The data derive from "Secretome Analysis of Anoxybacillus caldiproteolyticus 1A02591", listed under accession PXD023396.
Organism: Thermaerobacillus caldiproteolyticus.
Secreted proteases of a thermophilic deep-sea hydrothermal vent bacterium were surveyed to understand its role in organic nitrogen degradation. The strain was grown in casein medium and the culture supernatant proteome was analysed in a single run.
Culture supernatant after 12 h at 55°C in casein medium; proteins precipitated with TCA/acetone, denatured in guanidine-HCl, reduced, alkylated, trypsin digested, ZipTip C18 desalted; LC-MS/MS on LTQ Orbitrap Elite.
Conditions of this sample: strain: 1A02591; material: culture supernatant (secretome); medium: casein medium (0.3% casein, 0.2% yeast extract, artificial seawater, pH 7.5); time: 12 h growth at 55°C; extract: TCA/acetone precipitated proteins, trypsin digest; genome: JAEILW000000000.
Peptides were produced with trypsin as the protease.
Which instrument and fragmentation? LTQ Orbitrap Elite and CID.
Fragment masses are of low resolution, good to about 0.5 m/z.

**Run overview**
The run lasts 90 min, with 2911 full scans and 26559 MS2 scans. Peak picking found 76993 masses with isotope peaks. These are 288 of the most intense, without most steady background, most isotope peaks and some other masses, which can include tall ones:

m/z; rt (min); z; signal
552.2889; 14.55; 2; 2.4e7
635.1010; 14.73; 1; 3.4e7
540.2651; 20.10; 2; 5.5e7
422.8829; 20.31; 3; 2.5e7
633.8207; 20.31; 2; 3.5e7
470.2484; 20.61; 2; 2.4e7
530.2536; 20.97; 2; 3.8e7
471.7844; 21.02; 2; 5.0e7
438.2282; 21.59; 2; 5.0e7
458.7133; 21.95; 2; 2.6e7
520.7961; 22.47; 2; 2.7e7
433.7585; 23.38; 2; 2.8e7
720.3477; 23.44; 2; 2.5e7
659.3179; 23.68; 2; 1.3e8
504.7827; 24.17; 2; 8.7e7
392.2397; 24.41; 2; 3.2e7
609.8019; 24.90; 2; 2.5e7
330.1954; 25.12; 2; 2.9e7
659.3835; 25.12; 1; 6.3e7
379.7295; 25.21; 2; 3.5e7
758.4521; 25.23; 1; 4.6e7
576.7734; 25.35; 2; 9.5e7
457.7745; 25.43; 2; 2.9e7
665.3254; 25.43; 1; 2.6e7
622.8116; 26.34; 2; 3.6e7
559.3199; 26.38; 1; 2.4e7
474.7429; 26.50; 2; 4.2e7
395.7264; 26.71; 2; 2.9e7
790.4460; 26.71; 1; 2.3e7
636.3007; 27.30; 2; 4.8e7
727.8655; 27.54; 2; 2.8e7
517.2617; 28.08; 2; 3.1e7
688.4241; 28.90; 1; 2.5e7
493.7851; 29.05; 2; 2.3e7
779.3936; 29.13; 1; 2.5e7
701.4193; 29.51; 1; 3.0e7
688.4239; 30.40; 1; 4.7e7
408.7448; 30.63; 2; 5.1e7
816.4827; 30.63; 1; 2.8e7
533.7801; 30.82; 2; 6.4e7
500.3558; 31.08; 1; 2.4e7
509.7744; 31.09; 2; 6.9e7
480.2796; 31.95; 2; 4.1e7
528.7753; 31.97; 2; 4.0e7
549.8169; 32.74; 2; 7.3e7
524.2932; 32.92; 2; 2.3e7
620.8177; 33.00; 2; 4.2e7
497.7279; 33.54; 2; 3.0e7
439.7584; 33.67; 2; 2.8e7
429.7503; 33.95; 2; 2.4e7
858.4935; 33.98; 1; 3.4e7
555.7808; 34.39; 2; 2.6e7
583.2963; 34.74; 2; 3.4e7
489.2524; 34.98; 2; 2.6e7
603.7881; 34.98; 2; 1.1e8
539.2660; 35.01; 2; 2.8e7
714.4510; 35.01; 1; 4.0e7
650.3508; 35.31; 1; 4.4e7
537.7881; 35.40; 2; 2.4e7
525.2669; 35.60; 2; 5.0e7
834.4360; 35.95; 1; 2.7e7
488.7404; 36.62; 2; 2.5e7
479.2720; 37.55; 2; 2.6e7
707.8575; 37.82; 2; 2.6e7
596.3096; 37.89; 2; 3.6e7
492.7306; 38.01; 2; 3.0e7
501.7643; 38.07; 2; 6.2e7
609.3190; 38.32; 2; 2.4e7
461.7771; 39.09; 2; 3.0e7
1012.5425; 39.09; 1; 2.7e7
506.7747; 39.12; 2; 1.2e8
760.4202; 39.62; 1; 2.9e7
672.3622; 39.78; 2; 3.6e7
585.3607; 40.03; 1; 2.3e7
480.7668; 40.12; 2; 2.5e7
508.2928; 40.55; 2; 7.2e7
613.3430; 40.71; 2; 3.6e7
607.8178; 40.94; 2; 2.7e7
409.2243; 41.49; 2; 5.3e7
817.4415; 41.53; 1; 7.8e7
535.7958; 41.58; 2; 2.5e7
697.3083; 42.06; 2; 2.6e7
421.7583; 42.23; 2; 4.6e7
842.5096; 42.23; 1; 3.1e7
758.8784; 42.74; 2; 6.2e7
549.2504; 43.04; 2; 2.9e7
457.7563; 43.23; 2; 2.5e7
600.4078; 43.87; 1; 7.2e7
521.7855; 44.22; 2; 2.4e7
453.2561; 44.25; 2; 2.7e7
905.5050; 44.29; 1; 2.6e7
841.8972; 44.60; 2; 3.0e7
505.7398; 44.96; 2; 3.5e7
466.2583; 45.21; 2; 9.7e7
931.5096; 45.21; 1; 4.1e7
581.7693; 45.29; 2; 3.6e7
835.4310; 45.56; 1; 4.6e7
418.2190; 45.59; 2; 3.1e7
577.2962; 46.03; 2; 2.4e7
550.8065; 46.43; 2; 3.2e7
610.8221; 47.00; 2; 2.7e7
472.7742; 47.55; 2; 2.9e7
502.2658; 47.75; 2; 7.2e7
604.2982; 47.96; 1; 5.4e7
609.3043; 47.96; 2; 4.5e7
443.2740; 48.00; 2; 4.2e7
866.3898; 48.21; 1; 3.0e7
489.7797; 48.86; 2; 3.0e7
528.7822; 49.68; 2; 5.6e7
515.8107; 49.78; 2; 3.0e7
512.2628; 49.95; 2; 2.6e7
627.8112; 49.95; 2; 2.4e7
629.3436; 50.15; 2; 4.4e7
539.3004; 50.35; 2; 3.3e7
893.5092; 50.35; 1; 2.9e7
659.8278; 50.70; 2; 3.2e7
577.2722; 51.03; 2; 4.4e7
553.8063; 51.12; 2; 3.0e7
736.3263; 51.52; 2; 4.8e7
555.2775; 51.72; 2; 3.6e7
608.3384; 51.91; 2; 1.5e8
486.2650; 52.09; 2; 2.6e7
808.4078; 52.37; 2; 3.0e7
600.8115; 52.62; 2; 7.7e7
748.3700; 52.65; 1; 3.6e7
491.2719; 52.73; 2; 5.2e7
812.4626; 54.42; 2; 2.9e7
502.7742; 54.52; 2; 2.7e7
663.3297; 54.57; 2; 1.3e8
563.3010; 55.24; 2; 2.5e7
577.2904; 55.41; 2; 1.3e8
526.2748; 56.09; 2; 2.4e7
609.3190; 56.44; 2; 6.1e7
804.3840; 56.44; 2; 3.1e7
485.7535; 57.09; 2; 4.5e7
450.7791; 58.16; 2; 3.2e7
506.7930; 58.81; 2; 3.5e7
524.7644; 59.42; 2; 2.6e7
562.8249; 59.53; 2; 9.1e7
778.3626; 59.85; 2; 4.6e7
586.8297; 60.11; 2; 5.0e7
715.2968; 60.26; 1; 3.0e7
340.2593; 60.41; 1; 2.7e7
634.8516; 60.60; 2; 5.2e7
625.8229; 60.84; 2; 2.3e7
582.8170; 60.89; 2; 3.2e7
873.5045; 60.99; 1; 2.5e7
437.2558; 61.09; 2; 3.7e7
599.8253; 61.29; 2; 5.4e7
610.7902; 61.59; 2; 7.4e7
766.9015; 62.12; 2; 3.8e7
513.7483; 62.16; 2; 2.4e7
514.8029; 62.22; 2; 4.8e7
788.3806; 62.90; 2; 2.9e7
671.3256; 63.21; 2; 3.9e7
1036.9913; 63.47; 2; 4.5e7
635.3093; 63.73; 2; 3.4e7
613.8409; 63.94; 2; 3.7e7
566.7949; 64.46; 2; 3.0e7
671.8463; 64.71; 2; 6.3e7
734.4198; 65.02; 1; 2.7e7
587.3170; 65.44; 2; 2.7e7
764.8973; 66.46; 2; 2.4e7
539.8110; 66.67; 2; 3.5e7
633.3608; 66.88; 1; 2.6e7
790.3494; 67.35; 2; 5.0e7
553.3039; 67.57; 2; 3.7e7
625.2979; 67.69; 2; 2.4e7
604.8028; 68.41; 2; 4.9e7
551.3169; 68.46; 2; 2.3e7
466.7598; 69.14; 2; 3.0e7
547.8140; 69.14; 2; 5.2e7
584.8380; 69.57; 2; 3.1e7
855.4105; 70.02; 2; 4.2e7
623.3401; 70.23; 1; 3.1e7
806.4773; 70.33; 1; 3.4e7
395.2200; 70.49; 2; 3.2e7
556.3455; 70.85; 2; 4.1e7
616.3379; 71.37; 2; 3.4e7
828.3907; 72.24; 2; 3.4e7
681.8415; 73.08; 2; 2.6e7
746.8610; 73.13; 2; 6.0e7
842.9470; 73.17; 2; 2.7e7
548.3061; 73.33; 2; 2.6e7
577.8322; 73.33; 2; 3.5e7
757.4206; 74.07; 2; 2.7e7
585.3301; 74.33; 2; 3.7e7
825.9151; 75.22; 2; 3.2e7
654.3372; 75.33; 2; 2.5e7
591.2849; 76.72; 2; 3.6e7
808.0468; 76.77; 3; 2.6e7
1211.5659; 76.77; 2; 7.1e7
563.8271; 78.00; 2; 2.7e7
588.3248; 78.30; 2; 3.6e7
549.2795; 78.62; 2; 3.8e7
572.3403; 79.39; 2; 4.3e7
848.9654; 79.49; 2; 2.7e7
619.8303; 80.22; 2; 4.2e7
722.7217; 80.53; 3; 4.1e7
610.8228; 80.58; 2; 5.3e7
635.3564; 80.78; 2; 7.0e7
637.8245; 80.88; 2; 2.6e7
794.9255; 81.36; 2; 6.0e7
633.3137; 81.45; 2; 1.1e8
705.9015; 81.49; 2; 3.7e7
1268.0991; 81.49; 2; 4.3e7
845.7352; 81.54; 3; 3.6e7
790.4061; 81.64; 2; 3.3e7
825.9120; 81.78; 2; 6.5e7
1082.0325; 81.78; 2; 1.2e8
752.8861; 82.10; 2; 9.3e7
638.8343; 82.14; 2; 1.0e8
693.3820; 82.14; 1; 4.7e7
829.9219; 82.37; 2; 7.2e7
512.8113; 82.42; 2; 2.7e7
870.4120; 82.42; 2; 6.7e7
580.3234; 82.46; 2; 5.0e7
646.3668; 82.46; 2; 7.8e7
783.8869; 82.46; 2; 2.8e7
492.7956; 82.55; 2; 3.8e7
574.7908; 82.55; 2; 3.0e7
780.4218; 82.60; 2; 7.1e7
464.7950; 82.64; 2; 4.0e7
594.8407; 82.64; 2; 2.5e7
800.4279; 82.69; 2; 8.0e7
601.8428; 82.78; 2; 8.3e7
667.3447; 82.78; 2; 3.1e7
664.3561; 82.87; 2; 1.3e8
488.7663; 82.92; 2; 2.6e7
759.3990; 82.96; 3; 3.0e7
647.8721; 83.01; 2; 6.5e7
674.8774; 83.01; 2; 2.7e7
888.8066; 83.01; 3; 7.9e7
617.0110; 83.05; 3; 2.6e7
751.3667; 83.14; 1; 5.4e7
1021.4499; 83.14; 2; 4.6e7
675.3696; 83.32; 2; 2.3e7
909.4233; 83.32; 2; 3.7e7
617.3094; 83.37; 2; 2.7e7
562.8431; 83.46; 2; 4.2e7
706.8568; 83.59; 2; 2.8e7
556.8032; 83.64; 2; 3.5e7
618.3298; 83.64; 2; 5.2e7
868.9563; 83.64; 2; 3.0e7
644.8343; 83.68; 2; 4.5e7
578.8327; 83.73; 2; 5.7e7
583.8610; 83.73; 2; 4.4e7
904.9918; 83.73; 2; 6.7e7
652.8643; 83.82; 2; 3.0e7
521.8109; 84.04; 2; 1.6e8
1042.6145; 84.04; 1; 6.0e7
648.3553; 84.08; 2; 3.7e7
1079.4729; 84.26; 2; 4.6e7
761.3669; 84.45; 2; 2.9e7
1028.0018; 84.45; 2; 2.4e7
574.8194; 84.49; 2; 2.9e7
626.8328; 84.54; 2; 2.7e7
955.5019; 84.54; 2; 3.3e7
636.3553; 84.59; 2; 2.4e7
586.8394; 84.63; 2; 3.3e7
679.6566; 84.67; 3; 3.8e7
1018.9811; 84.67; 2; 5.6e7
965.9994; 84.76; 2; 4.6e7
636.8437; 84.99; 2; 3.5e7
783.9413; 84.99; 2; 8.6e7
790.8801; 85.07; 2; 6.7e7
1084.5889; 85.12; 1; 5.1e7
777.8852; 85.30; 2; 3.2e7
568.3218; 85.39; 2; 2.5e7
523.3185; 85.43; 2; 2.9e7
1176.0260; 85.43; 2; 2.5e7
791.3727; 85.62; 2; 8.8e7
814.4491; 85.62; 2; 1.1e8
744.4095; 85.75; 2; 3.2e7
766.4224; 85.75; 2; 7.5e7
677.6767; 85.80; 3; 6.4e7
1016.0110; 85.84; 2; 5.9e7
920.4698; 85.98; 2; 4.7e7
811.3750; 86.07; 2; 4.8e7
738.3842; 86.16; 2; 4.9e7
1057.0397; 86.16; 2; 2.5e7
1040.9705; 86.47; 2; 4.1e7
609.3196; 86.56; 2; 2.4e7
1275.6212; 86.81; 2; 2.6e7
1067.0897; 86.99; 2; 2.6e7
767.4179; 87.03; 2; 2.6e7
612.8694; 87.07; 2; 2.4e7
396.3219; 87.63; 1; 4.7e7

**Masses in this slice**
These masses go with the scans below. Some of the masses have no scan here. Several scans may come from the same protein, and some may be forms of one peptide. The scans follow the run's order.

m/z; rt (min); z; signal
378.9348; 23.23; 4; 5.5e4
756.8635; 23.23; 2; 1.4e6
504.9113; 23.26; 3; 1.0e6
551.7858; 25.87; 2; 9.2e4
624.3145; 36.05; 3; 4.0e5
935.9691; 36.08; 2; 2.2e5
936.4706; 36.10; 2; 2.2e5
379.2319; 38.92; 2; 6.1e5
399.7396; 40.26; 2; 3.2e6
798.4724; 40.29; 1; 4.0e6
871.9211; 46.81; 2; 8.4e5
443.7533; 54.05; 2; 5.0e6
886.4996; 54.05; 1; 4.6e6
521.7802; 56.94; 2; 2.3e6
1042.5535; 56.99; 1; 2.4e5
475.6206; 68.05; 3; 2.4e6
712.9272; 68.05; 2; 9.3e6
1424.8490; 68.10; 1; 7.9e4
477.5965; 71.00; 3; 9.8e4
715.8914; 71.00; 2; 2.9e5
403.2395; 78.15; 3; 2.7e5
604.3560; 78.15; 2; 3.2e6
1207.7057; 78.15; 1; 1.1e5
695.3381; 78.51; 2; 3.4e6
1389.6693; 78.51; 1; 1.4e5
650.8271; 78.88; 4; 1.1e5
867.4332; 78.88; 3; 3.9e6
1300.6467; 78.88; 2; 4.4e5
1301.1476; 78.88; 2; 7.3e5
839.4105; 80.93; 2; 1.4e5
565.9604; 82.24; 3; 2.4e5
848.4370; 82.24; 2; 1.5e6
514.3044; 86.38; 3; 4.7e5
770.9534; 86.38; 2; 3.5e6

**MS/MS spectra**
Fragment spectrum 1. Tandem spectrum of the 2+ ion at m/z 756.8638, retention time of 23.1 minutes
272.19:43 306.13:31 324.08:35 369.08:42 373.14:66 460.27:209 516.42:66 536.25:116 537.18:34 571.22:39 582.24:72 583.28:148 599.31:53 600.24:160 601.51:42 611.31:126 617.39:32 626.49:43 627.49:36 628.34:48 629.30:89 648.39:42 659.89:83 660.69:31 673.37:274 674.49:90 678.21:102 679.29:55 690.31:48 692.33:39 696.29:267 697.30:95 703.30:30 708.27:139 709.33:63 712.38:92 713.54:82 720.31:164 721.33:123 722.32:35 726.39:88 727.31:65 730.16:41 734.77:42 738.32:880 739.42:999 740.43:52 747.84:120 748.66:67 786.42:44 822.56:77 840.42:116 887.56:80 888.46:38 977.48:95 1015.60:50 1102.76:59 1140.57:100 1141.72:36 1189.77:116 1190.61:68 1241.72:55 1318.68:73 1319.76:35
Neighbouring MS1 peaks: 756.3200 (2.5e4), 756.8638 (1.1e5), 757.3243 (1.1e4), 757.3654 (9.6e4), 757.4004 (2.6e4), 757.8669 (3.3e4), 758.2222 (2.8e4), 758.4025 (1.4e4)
Assigned peaks:
673.37	y5
747.84	p-H2O++
536.25	y4
1189.77	y10
840.42	b8
1140.57	b10
977.48	b9
674.49	y5 13C
659.89	y11++
887.56	y7
1318.68	y11
1190.61	y10 13C
373.14	y3
727.31	b7
1241.72	b11
1015.60	y8
786.42	y6
272.19	y2
888.46	y7 13C
1141.72	b10 13C
324.08	b3
1319.76	y11 13C
537.18	y4 13C
306.13	b3-H2O
Rank 1: GHESSQTIHYTPR
Estimated confidence: 0.99
Other possibilities: -

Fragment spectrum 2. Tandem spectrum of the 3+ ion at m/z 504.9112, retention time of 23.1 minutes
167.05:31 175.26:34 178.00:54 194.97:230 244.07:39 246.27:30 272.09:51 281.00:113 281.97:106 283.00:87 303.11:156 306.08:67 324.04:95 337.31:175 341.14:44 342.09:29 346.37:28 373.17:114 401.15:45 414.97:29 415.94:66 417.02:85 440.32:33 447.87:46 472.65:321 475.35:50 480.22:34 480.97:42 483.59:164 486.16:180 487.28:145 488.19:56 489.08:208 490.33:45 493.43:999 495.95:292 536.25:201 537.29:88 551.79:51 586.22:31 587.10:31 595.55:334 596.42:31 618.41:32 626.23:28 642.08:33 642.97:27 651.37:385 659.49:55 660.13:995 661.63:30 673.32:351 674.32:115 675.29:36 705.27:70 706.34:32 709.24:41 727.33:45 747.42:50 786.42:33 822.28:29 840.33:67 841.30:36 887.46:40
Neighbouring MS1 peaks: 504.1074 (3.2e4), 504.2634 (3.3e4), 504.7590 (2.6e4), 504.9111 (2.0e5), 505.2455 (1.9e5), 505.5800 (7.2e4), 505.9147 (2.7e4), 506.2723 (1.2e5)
The same neutral mass as scan 1, at another charge and at about the same time. Recurring here: that scan's b8, y2, y3, y4, y5, y6, y7 and y11++.
Assigned peaks:
660.13	y11++
673.32	y5
595.55	y10++
194.97	b2
489.08	b9++
536.25	y4
486.16	y12+++
337.31	y5++
674.32	y5 13C
373.17	y3
324.04	b3
537.29	y4 13C
840.33	b8
306.08	b3-H2O
272.09	y2
551.79	y9++
727.33	b7
709.24	b7-H2O
887.46	y7
841.30	b8 13C
786.42	y6
167.05	a2
822.28	b8-H2O
626.23	b6
Rank 1: GHESSQTIHYTPR
Estimated confidence: 0.99
Other possibilities: -

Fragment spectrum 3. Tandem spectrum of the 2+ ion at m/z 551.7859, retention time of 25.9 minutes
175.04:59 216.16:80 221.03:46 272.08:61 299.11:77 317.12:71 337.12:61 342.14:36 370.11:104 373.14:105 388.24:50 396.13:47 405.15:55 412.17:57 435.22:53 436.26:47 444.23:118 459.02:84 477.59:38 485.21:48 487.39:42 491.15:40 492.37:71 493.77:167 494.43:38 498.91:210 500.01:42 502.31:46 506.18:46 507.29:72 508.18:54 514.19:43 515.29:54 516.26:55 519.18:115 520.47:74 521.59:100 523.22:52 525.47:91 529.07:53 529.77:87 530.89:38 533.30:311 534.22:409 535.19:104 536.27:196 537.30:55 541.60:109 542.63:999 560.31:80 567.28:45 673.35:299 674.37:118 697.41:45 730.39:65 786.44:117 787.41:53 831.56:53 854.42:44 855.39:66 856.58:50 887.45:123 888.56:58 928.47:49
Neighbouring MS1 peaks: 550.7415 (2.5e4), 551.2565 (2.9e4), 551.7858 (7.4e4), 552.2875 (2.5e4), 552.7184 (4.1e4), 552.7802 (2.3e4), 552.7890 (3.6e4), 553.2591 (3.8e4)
Relative to scan 2, this peptide measures about 410.15 Da lighter. Shared peaks include scan 2's y2, y3, y4, y5, y6 and y7. Shifted by that mass: scan 2's b6 to 216.16 (b2 here), b7 to 317.12 (b3 here).
Assigned peaks:
542.63	p-H2O++
673.35	y5
536.27	y4
887.45	y7
444.23	y7++
674.37	y5 13C
786.44	y6
519.18	y4-NH3
373.14	y3
216.16	b2
299.11	b3-H2O
317.12	b3
730.39	b6
272.08	y2
175.04	y1
888.56	y7 13C
412.17	b4-H2O
537.30	y4 13C
787.41	y6 13C
928.47	b8
567.28	b5
Rank 1: SQTIHYTPR
Estimated confidence: 0.99
Other possibilities: -

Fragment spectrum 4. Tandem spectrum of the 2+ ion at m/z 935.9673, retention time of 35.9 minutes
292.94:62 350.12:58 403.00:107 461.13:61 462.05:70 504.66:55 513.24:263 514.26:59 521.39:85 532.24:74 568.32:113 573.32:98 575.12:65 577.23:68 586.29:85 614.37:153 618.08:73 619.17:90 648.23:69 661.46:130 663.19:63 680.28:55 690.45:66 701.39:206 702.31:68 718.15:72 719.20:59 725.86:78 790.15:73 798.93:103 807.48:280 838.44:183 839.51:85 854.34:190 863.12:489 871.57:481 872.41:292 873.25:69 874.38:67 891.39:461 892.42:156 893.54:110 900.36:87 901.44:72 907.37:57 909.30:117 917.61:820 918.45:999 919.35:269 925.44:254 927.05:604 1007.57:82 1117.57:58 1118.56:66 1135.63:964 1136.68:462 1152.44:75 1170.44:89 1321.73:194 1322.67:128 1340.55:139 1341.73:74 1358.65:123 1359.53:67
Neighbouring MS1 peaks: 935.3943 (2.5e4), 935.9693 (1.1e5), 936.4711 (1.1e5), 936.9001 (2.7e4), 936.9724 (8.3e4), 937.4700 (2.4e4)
Assigned peaks:
1135.63	y10
927.05	p-H2O++
863.12	b15++
871.57	y15++
1136.68	y10 13C
807.48	y14++
513.24	y4
925.44	y8
701.39	y6
1321.73	y12
838.44	y7
614.37	y5
1340.55	b12-H2O
661.46	y12++
1322.67	y12 13C
1358.65	b12
568.32	y10++
403.00	b3-H2O
1170.44	b10
839.51	y7 13C
725.86	y13++
1152.44	b10-H2O
532.24	b4-H2O
1341.73	b12-H2O 13C
718.15	b6-H2O
702.31	y6 13C
1359.53	b12 13C
1118.56	y10-NH3
514.26	y4 13C
1117.57	y10-H2O
Rank 1: EQYEGEPLSHSTPIRK
Estimated confidence: 0.99
Other possibilities: -

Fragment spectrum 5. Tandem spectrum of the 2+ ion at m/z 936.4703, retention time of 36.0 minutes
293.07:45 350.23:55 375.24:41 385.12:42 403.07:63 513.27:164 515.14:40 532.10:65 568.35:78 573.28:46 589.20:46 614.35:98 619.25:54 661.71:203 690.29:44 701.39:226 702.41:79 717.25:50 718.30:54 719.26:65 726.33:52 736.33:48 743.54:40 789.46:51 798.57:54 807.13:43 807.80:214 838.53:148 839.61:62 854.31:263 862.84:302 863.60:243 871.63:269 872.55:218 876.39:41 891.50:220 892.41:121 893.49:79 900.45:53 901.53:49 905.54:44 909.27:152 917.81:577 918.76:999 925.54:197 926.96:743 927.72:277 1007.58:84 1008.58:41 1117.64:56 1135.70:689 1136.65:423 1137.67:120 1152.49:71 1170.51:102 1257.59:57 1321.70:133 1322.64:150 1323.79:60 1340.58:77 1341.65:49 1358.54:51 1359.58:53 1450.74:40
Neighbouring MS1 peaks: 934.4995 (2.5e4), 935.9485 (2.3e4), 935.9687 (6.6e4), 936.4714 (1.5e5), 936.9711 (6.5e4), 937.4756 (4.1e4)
Assigned peaks:
926.96	p-H2O++
1135.70	y10
1136.65	y10 13C
862.84	b15++
871.63	y15++
701.39	y6
807.80	y14++
661.71	y12++
925.54	y8
513.27	y4
838.53	y7
1321.70	y12
1170.51	b10
614.35	y5
702.41	y6 13C
568.35	y10++
1340.58	b12-H2O
1152.49	b10-H2O
532.10	b4-H2O
719.26	b6-NH3
403.07	b3-H2O
839.61	y7 13C
1257.59	b11
1117.64	y10-H2O
718.30	b6-H2O
1359.58	b12 13C
1358.54	b12
736.33	b6
589.20	b5-H2O
1450.74	y13
Rank 1: EQYEGEPLSHSTPIRK with an M+1 precursor
Estimated confidence: 0.99
Other possibilities: -

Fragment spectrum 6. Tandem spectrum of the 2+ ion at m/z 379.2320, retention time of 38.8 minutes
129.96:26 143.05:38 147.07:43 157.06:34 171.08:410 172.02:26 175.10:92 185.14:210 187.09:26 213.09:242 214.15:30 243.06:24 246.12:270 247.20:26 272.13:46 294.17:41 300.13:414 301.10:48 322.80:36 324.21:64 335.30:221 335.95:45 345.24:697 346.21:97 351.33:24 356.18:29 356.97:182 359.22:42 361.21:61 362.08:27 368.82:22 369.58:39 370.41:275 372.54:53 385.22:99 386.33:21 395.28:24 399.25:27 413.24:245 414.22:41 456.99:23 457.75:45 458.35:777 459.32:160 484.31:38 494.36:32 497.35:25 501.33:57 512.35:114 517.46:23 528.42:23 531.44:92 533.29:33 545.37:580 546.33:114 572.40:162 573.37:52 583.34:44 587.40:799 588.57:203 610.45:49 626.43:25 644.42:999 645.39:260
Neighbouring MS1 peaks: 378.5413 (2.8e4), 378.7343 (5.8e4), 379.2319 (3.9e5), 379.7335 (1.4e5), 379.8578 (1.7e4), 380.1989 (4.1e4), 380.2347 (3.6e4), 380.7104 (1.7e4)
Assigned peaks:
644.42	y6
458.35	y4
345.24	y3
300.13	b3
370.41	p-H2O++
645.39	y6 13C
413.24	b4
185.14	b2
459.32	y4 13C
385.22	a4
175.10	y1
272.13	a3
583.34	b6
414.22	b4 13C
626.43	y6-H2O
395.28	b4-H2O
Rank 1: LADLLGR
Estimated confidence: 0.70
Other possibilities: GIEVLAR (confidence 0.05)

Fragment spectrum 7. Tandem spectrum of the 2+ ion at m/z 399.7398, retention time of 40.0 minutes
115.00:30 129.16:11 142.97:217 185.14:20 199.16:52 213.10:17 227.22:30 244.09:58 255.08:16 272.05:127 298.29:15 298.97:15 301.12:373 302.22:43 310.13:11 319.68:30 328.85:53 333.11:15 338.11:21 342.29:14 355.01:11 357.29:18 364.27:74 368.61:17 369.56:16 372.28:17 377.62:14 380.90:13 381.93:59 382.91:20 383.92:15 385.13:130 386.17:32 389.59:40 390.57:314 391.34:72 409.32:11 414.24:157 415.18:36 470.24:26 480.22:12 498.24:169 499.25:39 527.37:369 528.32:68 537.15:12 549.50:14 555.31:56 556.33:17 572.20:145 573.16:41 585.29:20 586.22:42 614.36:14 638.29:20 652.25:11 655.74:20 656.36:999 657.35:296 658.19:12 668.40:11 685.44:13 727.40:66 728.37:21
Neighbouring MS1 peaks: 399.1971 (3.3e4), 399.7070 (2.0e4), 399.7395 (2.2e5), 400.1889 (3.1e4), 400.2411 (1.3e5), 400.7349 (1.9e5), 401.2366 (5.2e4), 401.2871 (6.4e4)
Assigned peaks:
656.36	y6
301.12	y3
527.37	y5
390.57	p-H2O++
657.35	y6 13C
142.97	b2
498.24	b5
414.24	y4
385.13	b4
272.05	b3
364.27	y7++
528.32	y5 13C
727.40	y7
555.31	b6
328.85	y6++
499.25	b5 13C
415.18	y4 13C
386.17	b4 13C
115.00	a2
470.24	a5
728.37	y7 13C
638.29	y6-H2O
556.33	b6 13C
Rank 1: AAELIGPK
Estimated confidence: 0.99
Other possibilities: -

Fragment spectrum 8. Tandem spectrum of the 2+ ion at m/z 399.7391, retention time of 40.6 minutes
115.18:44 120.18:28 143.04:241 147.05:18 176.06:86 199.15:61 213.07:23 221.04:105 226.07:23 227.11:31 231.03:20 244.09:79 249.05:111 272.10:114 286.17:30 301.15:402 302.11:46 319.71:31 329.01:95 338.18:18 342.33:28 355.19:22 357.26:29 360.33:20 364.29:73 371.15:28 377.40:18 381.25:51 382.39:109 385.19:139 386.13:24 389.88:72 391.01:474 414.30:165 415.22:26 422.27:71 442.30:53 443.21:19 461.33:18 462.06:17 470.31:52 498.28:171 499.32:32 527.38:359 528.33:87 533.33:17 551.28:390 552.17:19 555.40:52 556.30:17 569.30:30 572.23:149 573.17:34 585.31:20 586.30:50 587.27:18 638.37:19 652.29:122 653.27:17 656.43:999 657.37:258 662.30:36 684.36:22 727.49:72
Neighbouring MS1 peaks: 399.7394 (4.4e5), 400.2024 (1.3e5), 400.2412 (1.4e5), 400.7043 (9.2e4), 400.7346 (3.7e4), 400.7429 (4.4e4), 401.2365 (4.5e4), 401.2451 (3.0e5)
Same precursor as scan 7. The peaks in common include scan 7's b6, y3, y4, y5, y6, y6++, y7 and y7++.
Assigned peaks:
656.43	y6
391.01	p-H2O++
301.15	y3
527.38	y5
657.37	y6 13C
143.04	b2
498.28	b5
414.30	y4
385.19	b4
652.29	b7
272.10	b3
329.01	y6++
528.33	y5 13C
364.29	y7++
727.49	y7
470.31	a5
555.40	b6
499.32	b5 13C
227.11	y2-NH3
415.22	y4 13C
386.13	b4 13C
226.07	y2-H2O
147.05	y1
653.27	b7 13C
556.30	b6 13C
Rank 1: AAELIGPK
Estimated confidence: 0.99
Other possibilities: -

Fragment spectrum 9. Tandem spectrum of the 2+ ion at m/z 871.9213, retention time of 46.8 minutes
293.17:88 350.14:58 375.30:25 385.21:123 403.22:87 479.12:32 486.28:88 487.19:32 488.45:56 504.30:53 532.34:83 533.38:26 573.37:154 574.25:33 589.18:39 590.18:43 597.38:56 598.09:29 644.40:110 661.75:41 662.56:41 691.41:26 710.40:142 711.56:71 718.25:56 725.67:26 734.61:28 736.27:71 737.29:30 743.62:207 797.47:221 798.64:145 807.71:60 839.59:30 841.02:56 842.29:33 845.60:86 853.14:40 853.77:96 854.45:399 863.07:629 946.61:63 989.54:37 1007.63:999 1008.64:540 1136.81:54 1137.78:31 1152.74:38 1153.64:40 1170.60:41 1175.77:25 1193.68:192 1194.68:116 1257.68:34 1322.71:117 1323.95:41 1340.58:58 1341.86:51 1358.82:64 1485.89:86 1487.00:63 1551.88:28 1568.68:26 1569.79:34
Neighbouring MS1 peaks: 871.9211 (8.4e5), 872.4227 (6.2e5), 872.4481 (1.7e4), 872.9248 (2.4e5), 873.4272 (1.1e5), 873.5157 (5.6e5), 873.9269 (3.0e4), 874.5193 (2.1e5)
Compared with scan 4, the neutral mass is about 128.09 Da lighter. The peaks in common include scan 4's b10. Moved by the same mass: that scan's y4 to 385.21 (y3 here), y5 to 486.28 (y4 here), y6 to 573.37 (y5 here), y7 to 710.40 (y6 here), y8 to 797.47 (y7 here).
Assigned peaks:
1007.63	y9
863.07	p-H2O++
1008.64	y9 13C
797.47	y7
743.62	y13++
1193.68	y11
573.37	y5
798.64	y7 13C
710.40	y6
385.21	y3
1322.71	y12
1194.68	y11 13C
486.28	y4
403.22	b3-H2O
1485.89	y13
532.34	b4-H2O
711.56	y6 13C
736.27	b6
1487.00	y13 13C
1340.58	b12-H2O
597.38	y11++
718.25	b6-H2O
504.30	y9++
590.18	b5-NH3
1170.60	b10
1153.64	b10-NH3
589.18	b5-H2O
989.54	y9-H2O
1257.68	b11
574.25	y5 13C
487.19	y4 13C
737.29	b6 13C
1551.88	b14-NH3
533.38	b4-H2O 13C
1568.68	b14
1175.77	y11-H2O
Rank 1: EQYEGEPLSHSTPIR
Estimated confidence: 0.99
Other possibilities: -

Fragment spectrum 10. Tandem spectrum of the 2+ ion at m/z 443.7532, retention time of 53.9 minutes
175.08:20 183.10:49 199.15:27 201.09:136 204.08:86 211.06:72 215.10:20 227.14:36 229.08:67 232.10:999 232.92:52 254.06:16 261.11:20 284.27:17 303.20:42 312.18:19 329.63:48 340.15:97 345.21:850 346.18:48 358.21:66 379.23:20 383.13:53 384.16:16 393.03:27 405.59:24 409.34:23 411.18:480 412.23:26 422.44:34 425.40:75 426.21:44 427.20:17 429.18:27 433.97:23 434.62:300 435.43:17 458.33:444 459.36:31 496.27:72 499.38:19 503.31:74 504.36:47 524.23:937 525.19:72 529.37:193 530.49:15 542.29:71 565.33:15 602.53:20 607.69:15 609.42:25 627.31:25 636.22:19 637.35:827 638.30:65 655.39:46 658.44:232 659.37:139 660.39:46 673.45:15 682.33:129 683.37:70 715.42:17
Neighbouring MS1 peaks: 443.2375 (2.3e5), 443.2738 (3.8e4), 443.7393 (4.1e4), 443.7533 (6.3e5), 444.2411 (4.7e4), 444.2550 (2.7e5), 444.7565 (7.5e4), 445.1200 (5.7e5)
Assigned peaks:
232.10	y2
524.23	b5-H2O
345.21	y3
637.35	b6-H2O
411.18	b4-H2O
458.33	y4
434.62	p-H2O++
658.44	y6
529.37	y5
201.09	a2
340.15	b3-H2O
211.06	b2-H2O
525.19	b5-H2O 13C
542.29	b5
229.08	b2
358.21	b3
638.30	b6-H2O 13C
655.39	b6
459.36	y4 13C
429.18	b4
412.23	b4-H2O 13C
175.08	y1
530.49	y5 13C
Rank 1: EVEALIGR
Estimated confidence: 0.99
Other possibilities: -

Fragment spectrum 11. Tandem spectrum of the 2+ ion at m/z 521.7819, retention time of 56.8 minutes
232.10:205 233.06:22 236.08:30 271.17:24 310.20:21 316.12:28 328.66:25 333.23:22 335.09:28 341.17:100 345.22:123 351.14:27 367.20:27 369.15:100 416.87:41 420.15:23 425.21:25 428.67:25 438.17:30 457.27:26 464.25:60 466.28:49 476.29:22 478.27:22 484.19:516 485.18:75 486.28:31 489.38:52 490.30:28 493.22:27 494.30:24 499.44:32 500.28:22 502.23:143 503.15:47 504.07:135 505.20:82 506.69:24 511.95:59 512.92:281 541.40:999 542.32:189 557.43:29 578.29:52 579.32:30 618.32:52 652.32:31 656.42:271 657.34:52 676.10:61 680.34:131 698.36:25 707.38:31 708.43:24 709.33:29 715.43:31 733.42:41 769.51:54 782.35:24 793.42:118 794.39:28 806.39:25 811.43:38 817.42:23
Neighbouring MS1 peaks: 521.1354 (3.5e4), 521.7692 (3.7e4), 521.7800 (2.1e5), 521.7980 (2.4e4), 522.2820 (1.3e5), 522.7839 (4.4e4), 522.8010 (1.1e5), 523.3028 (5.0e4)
Assigned peaks:
541.40	y5
484.19	b5-H2O
512.92	p-H2O++
656.42	y6
232.10	y2
542.32	y5 13C
502.23	b5
680.34	b7-H2O
345.22	y3
793.42	b8-H2O
369.15	b4-H2O
485.18	b5-H2O 13C
769.51	y7
657.34	y6 13C
503.15	b5 13C
811.43	b8
794.39	b8-H2O 13C
698.36	b7
Rank 1: EGSLDPVIGR
Estimated confidence: 0.99
Other possibilities: -

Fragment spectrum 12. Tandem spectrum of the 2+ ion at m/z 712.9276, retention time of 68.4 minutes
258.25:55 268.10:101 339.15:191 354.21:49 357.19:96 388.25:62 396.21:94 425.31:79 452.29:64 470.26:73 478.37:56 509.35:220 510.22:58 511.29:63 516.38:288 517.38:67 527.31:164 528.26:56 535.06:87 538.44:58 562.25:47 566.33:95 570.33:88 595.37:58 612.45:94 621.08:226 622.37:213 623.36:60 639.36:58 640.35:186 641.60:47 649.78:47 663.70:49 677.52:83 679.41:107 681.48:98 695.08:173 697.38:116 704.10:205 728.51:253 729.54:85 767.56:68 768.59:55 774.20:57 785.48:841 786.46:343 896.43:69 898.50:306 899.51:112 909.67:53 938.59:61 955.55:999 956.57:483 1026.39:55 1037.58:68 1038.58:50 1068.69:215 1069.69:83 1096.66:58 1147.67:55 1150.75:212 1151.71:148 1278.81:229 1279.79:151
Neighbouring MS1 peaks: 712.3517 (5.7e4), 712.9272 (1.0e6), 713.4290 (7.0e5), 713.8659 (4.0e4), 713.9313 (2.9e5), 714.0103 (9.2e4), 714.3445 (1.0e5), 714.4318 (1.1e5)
Assigned peaks:
955.55	y9
785.48	y7
956.57	y9 13C
786.46	y7 13C
898.50	y8
516.38	y4
728.51	y6
1278.81	b13
621.08	y12++
509.35	b6-H2O
1068.69	y10
622.37	b7-H2O
1150.75	b12
704.10	p-H2O++
339.15	b4-H2O
640.35	b7
527.31	b6
1279.79	b13 13C
1151.71	b12 13C
697.38	b8
899.51	y8 13C
679.41	b8-H2O
268.10	b3-H2O
357.19	b4
570.33	y11++
535.06	y10++
729.54	y6 13C
677.52	y13++
1069.69	y10 13C
470.26	b5
1037.58	b11
767.56	y7-H2O
517.38	y4 13C
452.29	b5-H2O
388.25	y3
938.59	y9-NH3
623.36	b7-H2O 13C
510.22	b6-H2O 13C
478.37	y9++
528.26	b6 13C
909.67	b10
1038.58	b11 13C
Rank 1: ALTALGLGPDKIQK
Estimated confidence: 0.99
Other possibilities: -

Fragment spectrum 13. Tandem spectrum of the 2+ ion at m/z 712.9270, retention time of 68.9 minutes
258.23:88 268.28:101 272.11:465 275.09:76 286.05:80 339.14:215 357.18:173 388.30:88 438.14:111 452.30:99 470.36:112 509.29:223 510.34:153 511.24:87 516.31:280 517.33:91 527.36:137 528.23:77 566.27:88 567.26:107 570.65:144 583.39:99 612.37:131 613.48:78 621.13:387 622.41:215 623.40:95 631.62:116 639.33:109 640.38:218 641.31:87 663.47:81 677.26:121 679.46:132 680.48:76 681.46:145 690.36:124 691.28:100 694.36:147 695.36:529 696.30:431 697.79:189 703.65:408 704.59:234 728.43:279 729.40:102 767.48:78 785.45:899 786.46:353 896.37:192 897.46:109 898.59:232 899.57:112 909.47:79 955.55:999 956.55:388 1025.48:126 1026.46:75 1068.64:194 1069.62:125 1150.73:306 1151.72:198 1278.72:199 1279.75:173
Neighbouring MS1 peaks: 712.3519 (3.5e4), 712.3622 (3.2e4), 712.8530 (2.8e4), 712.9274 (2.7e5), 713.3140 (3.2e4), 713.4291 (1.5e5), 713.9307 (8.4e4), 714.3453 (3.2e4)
The same precursor as scan 12. Shared peaks include scan 12's y3, y4, y6, y7, y8, y9, y10 and y12++.
Assigned peaks:
955.55	y9
785.45	y7
703.65	p-H2O++
956.55	y9 13C
621.13	y12++
786.46	y7 13C
1150.73	b12
516.31	y4
728.43	y6
898.59	y8
509.29	b6-H2O
640.38	b7
339.14	b4-H2O
622.41	b7-H2O
1278.72	b13
1151.72	b12 13C
1068.64	y10
357.18	b4
1279.75	b13 13C
527.36	b6
679.46	b8-H2O
1069.62	y10 13C
470.36	b5
899.57	y8 13C
729.40	y6 13C
452.30	b5-H2O
623.40	b7-H2O 13C
517.33	y4 13C
388.30	y3
258.23	a3 or y2-NH3
641.31	b7 13C
286.05	b3
909.47	b10
767.48	y7-H2O
680.48	b8-H2O 13C
275.09	y2
Rank 1: ALTALGLGPDKIQK
Estimated confidence: 0.99
Other possibilities: -

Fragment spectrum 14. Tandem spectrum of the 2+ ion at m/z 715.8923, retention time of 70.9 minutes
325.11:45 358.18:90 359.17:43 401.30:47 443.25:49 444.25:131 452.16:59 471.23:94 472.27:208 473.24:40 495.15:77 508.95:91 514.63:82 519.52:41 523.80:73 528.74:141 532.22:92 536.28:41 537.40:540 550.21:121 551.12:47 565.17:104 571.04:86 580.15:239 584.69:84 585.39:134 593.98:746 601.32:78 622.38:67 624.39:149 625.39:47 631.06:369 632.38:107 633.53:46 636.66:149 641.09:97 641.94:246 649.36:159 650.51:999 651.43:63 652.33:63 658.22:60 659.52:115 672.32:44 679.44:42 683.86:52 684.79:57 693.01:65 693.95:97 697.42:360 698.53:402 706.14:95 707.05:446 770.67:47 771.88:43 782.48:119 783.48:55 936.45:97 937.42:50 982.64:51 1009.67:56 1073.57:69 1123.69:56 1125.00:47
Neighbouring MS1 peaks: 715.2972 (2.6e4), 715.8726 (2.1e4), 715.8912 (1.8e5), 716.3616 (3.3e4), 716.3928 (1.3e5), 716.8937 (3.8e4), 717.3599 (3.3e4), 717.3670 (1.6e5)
Assigned peaks:
650.51	b12++ or y12-H2O++
593.98	b11++
537.40	b10++
707.05	p-H2O++
631.06	y11++
649.36	b6
624.39	y5
782.48	y7
659.52	y12++
632.38	b6-NH3
936.45	b9
358.18	y3
1073.57	b10
1009.67	y9
1123.69	y10
783.48	y7 13C
937.42	b9 13C
625.39	y5 13C
633.53	b6-NH3 13C
536.28	b5
Rank 1: LGHNNIGTEHILL
Estimated confidence: 0.99
Other possibilities: -

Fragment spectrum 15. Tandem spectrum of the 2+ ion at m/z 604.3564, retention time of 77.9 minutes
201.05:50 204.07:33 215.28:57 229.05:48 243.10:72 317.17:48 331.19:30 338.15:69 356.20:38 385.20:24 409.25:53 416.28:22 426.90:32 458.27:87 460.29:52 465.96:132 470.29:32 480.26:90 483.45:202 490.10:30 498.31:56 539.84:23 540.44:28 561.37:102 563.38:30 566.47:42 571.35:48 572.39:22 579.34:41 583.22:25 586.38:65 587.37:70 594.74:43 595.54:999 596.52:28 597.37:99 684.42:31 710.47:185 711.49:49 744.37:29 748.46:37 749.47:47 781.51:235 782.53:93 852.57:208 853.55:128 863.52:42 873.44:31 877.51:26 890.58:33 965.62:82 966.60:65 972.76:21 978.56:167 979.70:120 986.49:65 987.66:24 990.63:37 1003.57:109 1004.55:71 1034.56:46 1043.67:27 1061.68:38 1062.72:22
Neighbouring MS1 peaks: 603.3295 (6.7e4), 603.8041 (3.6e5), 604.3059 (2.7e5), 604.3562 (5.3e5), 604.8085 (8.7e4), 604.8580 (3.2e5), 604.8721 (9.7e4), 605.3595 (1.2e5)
Assigned peaks:
595.54	p-H2O++
781.51	y7
852.57	y8
483.45	y9++
710.47	y6
853.55	y8 13C
597.37	y5
782.53	y7 13C
480.26	b5-H2O
965.62	y9
243.10	b2
338.15	b3-H2O
966.60	y9 13C
498.31	b5
409.25	b4-H2O
460.29	y4
711.49	y6 13C
579.34	y5-H2O
356.20	b3
990.63	b9
748.46	b7
470.29	a5
331.19	y3
1043.67	b10-H2O
877.51	b8
539.84	y10++
Rank 1: ELLAAIHEIAK
Estimated confidence: 0.99
Other possibilities: -

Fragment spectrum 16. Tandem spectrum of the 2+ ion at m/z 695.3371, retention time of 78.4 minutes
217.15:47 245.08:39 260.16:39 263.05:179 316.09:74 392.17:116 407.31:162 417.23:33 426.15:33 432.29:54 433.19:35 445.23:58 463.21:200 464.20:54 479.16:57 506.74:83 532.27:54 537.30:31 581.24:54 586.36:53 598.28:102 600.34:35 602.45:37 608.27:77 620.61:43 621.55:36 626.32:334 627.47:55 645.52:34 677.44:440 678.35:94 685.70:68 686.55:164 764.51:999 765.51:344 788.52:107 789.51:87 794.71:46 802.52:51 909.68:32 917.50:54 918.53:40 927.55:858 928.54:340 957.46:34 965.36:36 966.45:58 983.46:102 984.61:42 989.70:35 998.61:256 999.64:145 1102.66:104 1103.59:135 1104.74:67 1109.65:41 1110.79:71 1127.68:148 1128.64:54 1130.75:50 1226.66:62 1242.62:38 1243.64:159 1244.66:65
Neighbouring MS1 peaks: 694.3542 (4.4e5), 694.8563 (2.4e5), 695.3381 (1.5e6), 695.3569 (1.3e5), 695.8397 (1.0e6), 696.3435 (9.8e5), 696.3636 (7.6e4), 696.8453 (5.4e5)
Assigned peaks:
764.51	y7
927.55	y8
677.44	y6
765.51	y7 13C
928.54	y8 13C
626.32	b5
998.61	y9
463.21	b4
263.05	b2
686.55	p-H2O++
407.31	y3
1243.64	b11
1127.68	y10
999.64	y9 13C
392.17	b3
983.46	b9
598.28	a5
678.35	y6 13C
608.27	b5-H2O
1244.66	b11 13C
1226.66	b11-NH3
445.23	b4-H2O
966.45	b9-NH3
627.47	b5 13C
464.20	b4 13C
1128.64	y10 13C
984.61	b9 13C
1109.65	y10-H2O
245.08	b2-H2O
260.16	y2
1242.62	y11
602.45	y5-H2O
965.36	b9-H2O
Rank 1: FDEAYSGNVFIK
Estimated confidence: 0.99
Other possibilities: -

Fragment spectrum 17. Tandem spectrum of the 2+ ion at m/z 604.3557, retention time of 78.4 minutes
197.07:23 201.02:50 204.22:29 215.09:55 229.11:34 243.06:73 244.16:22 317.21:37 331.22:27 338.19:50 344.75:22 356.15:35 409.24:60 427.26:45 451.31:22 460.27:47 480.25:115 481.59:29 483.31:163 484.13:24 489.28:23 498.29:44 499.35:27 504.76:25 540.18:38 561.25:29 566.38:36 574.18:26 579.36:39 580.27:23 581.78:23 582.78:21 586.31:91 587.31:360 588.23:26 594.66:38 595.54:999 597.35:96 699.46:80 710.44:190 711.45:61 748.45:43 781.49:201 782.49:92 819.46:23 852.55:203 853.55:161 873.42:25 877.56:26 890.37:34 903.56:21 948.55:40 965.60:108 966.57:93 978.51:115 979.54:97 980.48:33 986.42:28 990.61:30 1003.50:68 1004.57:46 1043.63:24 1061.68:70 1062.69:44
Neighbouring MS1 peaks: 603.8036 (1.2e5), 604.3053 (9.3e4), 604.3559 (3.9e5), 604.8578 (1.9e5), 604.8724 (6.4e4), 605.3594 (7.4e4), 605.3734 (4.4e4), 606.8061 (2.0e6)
Same precursor as scan 15. The peaks in common include that scan's y3, y4, y5, y6, y7, y8, y9 and y9++.
Assigned peaks:
595.54	p-H2O++
852.55	y8
781.49	y7
710.44	y6
483.31	y9++
480.25	b5-H2O
965.60	y9
597.35	y5
782.49	y7 13C
243.06	b2
711.45	y6 13C
409.24	b4-H2O
215.09	a2
338.19	b3-H2O
460.27	y4
427.26	b4
498.29	b5
748.45	b7
948.55	y9-NH3
579.36	y5-H2O
356.15	b3
990.61	b9
331.22	y3
877.56	b8
1043.63	b10-H2O
Rank 1: ELLAAIHEIAK
Estimated confidence: 0.99
Other possibilities: -

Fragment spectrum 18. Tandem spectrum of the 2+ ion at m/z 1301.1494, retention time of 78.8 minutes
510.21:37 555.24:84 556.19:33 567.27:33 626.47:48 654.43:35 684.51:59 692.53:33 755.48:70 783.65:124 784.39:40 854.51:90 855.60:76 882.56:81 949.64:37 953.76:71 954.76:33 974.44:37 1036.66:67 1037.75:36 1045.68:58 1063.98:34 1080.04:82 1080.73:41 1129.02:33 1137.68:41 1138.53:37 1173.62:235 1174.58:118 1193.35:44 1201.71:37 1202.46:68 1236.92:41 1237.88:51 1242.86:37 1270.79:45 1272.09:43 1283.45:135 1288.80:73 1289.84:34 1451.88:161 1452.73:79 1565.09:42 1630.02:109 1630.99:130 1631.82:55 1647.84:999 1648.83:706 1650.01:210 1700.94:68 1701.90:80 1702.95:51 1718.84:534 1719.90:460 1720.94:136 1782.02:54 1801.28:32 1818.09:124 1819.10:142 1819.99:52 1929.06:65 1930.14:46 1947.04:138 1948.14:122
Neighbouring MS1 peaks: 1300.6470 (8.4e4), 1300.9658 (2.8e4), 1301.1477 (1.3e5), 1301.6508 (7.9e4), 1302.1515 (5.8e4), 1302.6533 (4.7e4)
Assigned peaks:
1647.84	y15
1648.83	y15 13C
1718.84	y16
1719.90	y16 13C
1173.62	y11
1451.88	y13
1819.10	y17 13C
1947.04	y18
1818.09	y17
783.65	b8
1948.14	y18 13C
1174.58	y11 13C
854.51	a9
555.24	b6
1080.04	y20++
882.56	b9
1701.90	y16-NH3
1452.73	y13 13C
1288.80	y12
953.76	b10
755.48	a8
1700.94	y16-H2O
1036.66	y10
1929.06	y18-H2O
1702.95	y16-NH3 13C
626.47	a7
1930.14	y18-H2O 13C
1270.79	y12-H2O
1565.09	b15
1137.68	y21++
1201.71	y23++
949.64	y9
1037.75	y10 13C
654.43	b7
1289.84	y12 13C
692.53	y7
556.19	b6 13C
954.76	b10 13C
Rank 1: VVGADLVEVAPVYDHSEQTANTASK with an M+1 precursor
Estimated confidence: 0.99
Other possibilities: -

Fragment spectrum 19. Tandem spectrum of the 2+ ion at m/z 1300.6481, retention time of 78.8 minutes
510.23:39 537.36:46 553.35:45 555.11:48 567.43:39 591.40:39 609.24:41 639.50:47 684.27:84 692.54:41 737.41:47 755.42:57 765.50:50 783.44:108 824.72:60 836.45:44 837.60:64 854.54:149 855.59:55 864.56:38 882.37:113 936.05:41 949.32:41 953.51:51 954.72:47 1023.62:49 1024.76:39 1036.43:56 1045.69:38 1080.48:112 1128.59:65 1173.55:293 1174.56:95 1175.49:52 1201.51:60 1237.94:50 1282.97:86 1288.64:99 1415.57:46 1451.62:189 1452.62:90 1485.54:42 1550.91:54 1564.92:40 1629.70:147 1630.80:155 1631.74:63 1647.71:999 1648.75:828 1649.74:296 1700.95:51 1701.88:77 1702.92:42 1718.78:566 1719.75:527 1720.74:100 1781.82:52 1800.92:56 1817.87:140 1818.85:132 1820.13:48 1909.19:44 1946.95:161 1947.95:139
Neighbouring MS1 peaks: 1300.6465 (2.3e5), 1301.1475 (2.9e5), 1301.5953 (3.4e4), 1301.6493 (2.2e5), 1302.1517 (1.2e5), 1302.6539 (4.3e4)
Assigned peaks:
1647.71	y15
1648.75	y15 13C
1718.78	y16
1719.75	y16 13C
1173.55	y11
1451.62	y13
1946.95	y18
1630.80	y15-H2O 13C
854.54	a9
1629.70	y15-H2O
1817.87	y17
1947.95	y18 13C
1818.85	y17 13C
882.37	b9
1080.48	y20++
783.44	b8
1288.64	y12
1174.56	y11 13C
1452.62	y13 13C
1128.59	y21-H2O++
1201.51	y23++
755.42	a8
1036.43	y10
1800.92	y17-NH3
953.51	b10
765.50	b8-H2O
1023.62	y19++
537.36	b6-H2O
692.54	y7
949.32	y9
1564.92	b15
591.40	y6
864.56	b9-H2O
Rank 1: VVGADLVEVAPVYDHSEQTANTASK
Estimated confidence: 0.99
Other possibilities: -

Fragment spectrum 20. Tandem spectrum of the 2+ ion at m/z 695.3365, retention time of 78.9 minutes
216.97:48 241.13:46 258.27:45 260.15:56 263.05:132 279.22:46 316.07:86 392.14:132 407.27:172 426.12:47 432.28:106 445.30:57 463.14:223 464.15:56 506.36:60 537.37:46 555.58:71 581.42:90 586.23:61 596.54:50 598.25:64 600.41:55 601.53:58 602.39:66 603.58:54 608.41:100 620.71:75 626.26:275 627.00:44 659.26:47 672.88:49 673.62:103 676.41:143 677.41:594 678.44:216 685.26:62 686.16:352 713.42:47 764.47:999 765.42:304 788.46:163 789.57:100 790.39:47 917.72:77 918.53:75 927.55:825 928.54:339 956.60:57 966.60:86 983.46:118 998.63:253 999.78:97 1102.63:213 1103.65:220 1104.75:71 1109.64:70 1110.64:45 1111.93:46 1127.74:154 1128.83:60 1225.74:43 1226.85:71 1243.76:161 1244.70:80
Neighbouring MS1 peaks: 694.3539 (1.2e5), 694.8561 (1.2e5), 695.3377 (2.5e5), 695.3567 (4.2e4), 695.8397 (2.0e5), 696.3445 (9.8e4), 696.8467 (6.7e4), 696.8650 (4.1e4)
Same precursor as scan 16. The peaks in common include that scan's b9, y2, y3, y6, y7, y8, y9 and y10.
Assigned peaks:
764.47	y7
927.55	y8
677.41	y6
686.16	p-H2O++
928.54	y8 13C
765.42	y7 13C
626.26	b5
998.63	y9
463.14	b4
678.44	y6 13C
407.27	y3
1127.74	y10
263.05	b2
392.14	b3
983.46	b9
999.78	y9 13C
1109.64	y10-H2O
602.39	y5-H2O
598.25	a5
685.26	a6
1128.83	y10 13C
506.36	y4
445.30	b4-H2O
260.15	y2
464.15	b4 13C
713.42	b6
Rank 1: FDEAYSGNVFIK
Estimated confidence: 0.99
Other possibilities: -

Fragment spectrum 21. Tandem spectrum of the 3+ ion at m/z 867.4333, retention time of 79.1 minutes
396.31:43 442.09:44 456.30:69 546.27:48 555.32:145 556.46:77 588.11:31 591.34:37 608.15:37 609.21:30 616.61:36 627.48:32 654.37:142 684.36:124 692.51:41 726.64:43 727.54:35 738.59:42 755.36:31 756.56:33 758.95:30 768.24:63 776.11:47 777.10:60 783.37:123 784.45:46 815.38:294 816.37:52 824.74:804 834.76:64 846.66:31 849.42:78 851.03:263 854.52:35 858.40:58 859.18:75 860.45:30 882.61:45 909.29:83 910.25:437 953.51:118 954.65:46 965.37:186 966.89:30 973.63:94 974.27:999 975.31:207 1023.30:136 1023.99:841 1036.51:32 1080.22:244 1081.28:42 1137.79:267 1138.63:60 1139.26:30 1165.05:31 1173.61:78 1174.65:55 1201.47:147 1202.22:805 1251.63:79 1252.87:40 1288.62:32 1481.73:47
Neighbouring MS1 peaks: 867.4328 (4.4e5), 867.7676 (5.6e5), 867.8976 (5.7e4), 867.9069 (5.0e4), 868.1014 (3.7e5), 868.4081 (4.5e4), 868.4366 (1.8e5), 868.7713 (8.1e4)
Same neutral mass as scan 19, in a different charge state and at about the same time. Recurring here: scan 19's b10, y6, y10, y11, y12, y19++, y20++ and y23++.
Assigned peaks:
974.27	y18++
1023.99	y19++
824.74	y15++
815.38	y15-H2O++
1137.79	y21++
851.03	y16-H2O++
1080.22	y20++
965.37	y18-NH3++ or y18-H2O++
1201.47	y23++
555.32	b6
654.37	b7
783.37	b8
953.51	b10
909.29	y17++
1173.61	y11
1174.65	y11 13C
784.45	b8 13C
954.65	b10 13C
591.34	y6
854.52	a9
1036.51	y10
1288.62	y12
Rank 1: VVGADLVEVAPVYDHSEQTANTASK
Estimated confidence: 0.99
Other possibilities: -

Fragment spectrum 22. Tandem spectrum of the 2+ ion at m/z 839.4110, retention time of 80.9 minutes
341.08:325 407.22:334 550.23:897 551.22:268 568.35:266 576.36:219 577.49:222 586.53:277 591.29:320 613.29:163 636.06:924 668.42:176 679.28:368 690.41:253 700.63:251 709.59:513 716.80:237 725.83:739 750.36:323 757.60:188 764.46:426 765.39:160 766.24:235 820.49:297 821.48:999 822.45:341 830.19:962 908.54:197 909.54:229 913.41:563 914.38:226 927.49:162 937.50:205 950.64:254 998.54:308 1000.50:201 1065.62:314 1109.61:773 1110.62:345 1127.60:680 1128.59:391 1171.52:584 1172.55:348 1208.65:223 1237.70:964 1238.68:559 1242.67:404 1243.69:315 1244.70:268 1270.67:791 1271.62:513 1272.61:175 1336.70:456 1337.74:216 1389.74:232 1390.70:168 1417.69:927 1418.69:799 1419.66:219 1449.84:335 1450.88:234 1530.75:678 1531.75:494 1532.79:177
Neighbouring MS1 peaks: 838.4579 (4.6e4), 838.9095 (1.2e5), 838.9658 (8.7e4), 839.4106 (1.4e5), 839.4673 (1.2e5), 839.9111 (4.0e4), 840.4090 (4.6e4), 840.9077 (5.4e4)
Assigned peaks:
830.19	p-H2O++
1417.69	b12
636.06	b11++
550.23	b4
1418.69	b12 13C
1270.67	b11
1127.60	y10
1530.75	b13
1171.52	b10
913.41	b7
1271.62	b11 13C
1531.75	b13 13C
764.46	y7
1242.67	y11
1128.59	y10 13C
679.28	b5
1172.55	b10 13C
407.22	a3 or y3
750.36	b6
1243.69	y11 13C
998.54	y9
586.53	b10++
551.22	b4 13C
1389.74	y12
909.54	y8-H2O
914.38	b7 13C
1000.50	b8
1390.70	y12 13C
927.49	y8
765.39	y7 13C
Rank 1: MRFDEAYSGNVFIK with an M+1 precursor
Estimated confidence: 0.99
Other possibilities: -

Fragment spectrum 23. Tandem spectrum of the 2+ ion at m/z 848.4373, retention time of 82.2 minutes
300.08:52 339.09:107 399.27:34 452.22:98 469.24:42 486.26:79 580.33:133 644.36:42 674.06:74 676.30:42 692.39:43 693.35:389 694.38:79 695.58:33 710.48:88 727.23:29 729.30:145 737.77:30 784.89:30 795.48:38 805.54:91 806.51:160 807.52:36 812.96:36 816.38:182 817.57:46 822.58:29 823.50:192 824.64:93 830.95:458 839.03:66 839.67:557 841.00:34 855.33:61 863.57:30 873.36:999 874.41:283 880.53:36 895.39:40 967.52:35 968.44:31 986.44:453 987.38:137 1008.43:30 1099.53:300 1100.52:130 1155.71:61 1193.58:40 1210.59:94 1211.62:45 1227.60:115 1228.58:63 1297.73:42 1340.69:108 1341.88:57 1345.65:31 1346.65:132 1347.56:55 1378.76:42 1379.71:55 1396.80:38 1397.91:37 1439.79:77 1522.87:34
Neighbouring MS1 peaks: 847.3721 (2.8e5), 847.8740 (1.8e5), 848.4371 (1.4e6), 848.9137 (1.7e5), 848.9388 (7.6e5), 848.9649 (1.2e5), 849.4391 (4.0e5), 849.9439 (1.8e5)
Assigned peaks:
873.36	y9
839.67	p-H2O++
986.44	y10
693.35	b6-NH3
1099.53	y11
874.41	y9 13C
823.50	b7
816.38	y8
806.51	b7-NH3
729.30	y7
987.38	y10 13C
580.33	b5-NH3
1100.52	y11 13C
1227.60	y12
1340.69	y13
339.09	b3-NH3
452.22	b4-NH3
1210.59	b11
824.64	b7 13C
805.54	b7-H2O
710.48	b6
486.26	y5
694.38	b6-NH3 13C
1439.79	y14
1228.58	y12 13C
855.33	y9-H2O
1341.88	y13 13C
1379.71	b13-NH3
300.08	y3
817.57	y8 13C
1211.62	b11 13C
692.39	b6-H2O
1378.76	b13-H2O
1297.73	b12
469.24	b4
1193.58	b11-NH3
795.48	a7
1396.80	b13
1397.91	b13 13C
807.52	b7-NH3 13C
880.53	b8
967.52	b9
399.27	y4
1522.87	b15-H2O
863.57	b8-NH3
Rank 1: QQVLQLLGSNESVSGH
Estimated confidence: 0.99
Other possibilities: -

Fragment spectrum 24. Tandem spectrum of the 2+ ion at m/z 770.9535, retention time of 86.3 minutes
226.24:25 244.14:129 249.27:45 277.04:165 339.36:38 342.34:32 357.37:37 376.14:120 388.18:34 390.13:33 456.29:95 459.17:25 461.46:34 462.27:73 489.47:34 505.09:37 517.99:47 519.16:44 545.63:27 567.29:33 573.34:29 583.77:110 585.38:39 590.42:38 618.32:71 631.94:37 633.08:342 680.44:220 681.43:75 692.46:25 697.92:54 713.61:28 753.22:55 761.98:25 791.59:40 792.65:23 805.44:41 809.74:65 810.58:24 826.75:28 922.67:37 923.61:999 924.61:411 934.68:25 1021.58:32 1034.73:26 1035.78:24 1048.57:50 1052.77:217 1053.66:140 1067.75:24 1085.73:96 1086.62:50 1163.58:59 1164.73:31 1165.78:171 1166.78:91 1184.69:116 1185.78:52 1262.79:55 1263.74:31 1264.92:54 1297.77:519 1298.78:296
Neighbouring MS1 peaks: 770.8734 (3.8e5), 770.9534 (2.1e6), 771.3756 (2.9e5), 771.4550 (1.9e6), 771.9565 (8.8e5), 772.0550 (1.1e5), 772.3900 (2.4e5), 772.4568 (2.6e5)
Assigned peaks:
923.61	y8
1297.77	b11
924.61	y8 13C
633.08	y11++
1298.78	b11 13C
1052.77	y9
1165.78	y10
277.04	b2
1053.66	y9 13C
244.14	y2
376.14	b3
1184.69	b10
583.77	y10++ or b10-H2O++
1085.73	b9
456.29	y4
1166.78	y10 13C
462.27	y8++
618.32	b5
1264.92	y11
1185.78	b10 13C
1086.62	b9 13C
249.27	a2
585.38	y5
590.42	a5
567.29	y5-H2O
713.61	y6
1034.73	y9-H2O
226.24	y2-H2O
761.98	p-H2O++
Rank 1: FEVLEPLKEVLPK
Estimated confidence: 0.99
Other possibilities: -

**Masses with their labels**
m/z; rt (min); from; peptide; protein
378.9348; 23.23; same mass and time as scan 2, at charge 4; GHESSQTIHYTPR; ATP-dependent Clp protease ATP-binding subunit ClpC (A0A7W0C0H4)
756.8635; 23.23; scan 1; GHESSQTIHYTPR; ATP-dependent Clp protease ATP-binding subunit ClpC (A0A7W0C0H4)
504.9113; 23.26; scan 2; GHESSQTIHYTPR; ATP-dependent Clp protease ATP-binding subunit ClpC (A0A7W0C0H4)
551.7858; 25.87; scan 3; SQTIHYTPR; ATP-dependent Clp protease ATP-binding subunit ClpC (A0A7W0C0H4)
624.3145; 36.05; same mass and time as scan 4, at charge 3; EQYEGEPLSHSTPIRK; Agmatinase (A0A7W0BZS8)
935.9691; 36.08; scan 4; EQYEGEPLSHSTPIRK; Agmatinase (A0A7W0BZS8)
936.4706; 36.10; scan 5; EQYEGEPLSHSTPIRK with an M+1 precursor; Agmatinase (A0A7W0BZS8)
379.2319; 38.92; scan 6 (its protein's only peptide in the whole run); LADLLGR (uncertain); EmrB/QacA subfamily drug resistance transporter (A0A7W0BXG8), if the peptide is right (rests on one peptide)
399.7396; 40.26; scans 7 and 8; AAELIGPK; Agmatinase (A0A7W0BZS8)
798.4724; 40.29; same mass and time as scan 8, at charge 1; AAELIGPK; Agmatinase (A0A7W0BZS8)
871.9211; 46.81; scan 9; EQYEGEPLSHSTPIR; Agmatinase (A0A7W0BZS8)
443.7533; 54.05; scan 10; EVEALIGR; ATP-dependent Clp protease ATP-binding subunit ClpC (A0A7W0C0H4)
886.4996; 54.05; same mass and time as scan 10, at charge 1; EVEALIGR; ATP-dependent Clp protease ATP-binding subunit ClpC (A0A7W0C0H4)
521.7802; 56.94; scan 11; EGSLDPVIGR; ATP-dependent Clp protease ATP-binding subunit ClpC (A0A7W0C0H4)
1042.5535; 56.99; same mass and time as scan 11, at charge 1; EGSLDPVIGR; ATP-dependent Clp protease ATP-binding subunit ClpC (A0A7W0C0H4)
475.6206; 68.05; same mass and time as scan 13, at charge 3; ALTALGLGPDKIQK; ATP-dependent Clp protease ATP-binding subunit ClpC (A0A7W0C0H4)
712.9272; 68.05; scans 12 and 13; ALTALGLGPDKIQK; ATP-dependent Clp protease ATP-binding subunit ClpC (A0A7W0C0H4)
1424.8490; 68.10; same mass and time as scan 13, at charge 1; ALTALGLGPDKIQK; ATP-dependent Clp protease ATP-binding subunit ClpC (A0A7W0C0H4)
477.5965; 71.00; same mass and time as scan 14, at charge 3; LGHNNIGTEHILL; ATP-dependent Clp protease ATP-binding subunit ClpC (A0A7W0C0H4)
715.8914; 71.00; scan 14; LGHNNIGTEHILL; ATP-dependent Clp protease ATP-binding subunit ClpC (A0A7W0C0H4)
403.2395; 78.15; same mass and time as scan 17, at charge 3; ELLAAIHEIAK; Agmatinase (A0A7W0BZS8)
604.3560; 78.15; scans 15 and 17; ELLAAIHEIAK; Agmatinase (A0A7W0BZS8)
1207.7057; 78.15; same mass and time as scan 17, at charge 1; ELLAAIHEIAK; Agmatinase (A0A7W0BZS8)
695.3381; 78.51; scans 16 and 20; FDEAYSGNVFIK; Agmatinase (A0A7W0BZS8)
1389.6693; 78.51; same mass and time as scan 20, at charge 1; FDEAYSGNVFIK; Agmatinase (A0A7W0BZS8)
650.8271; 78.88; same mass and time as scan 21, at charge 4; VVGADLVEVAPVYDHSEQTANTASK; Agmatinase (A0A7W0BZS8)
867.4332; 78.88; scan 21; VVGADLVEVAPVYDHSEQTANTASK; Agmatinase (A0A7W0BZS8)
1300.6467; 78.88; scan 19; VVGADLVEVAPVYDHSEQTANTASK; Agmatinase (A0A7W0BZS8)
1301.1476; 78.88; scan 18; VVGADLVEVAPVYDHSEQTANTASK with an M+1 precursor; Agmatinase (A0A7W0BZS8)
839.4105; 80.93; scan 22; MRFDEAYSGNVFIK with an M+1 precursor; Agmatinase (A0A7W0BZS8)
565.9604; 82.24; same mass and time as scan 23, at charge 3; QQVLQLLGSNESVSGH; ATP-dependent Clp protease ATP-binding subunit ClpC (A0A7W0C0H4)
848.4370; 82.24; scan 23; QQVLQLLGSNESVSGH; ATP-dependent Clp protease ATP-binding subunit ClpC (A0A7W0C0H4)
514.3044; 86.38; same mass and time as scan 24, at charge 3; FEVLEPLKEVLPK; Agmatinase (A0A7W0BZS8)
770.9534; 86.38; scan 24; FEVLEPLKEVLPK; Agmatinase (A0A7W0BZS8)

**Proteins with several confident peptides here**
- Scans 1, 2, 3, 10, 11, 12, 13, 14 and 23: 7 peptides of ATP-dependent Clp protease ATP-binding subunit ClpC (HNR31_003611, A0A7W0C0H4, Thermaerobacillus caldiproteolyticus). These scans cover residues 25-37, 50-84, 137-152 and 178-187 of its 811 residues.
- Scans 4, 5, 7, 8, 9, 15, 16, 17, 18, 19, 20, 21, 22 and 24: 8 peptides of Agmatinase (HNR31_001204, A0A7W0BZS8, Thermaerobacillus caldiproteolyticus). These scans cover residues 1-14, 142-165, 193-205, 240-250 and 255-279 of its 293 residues.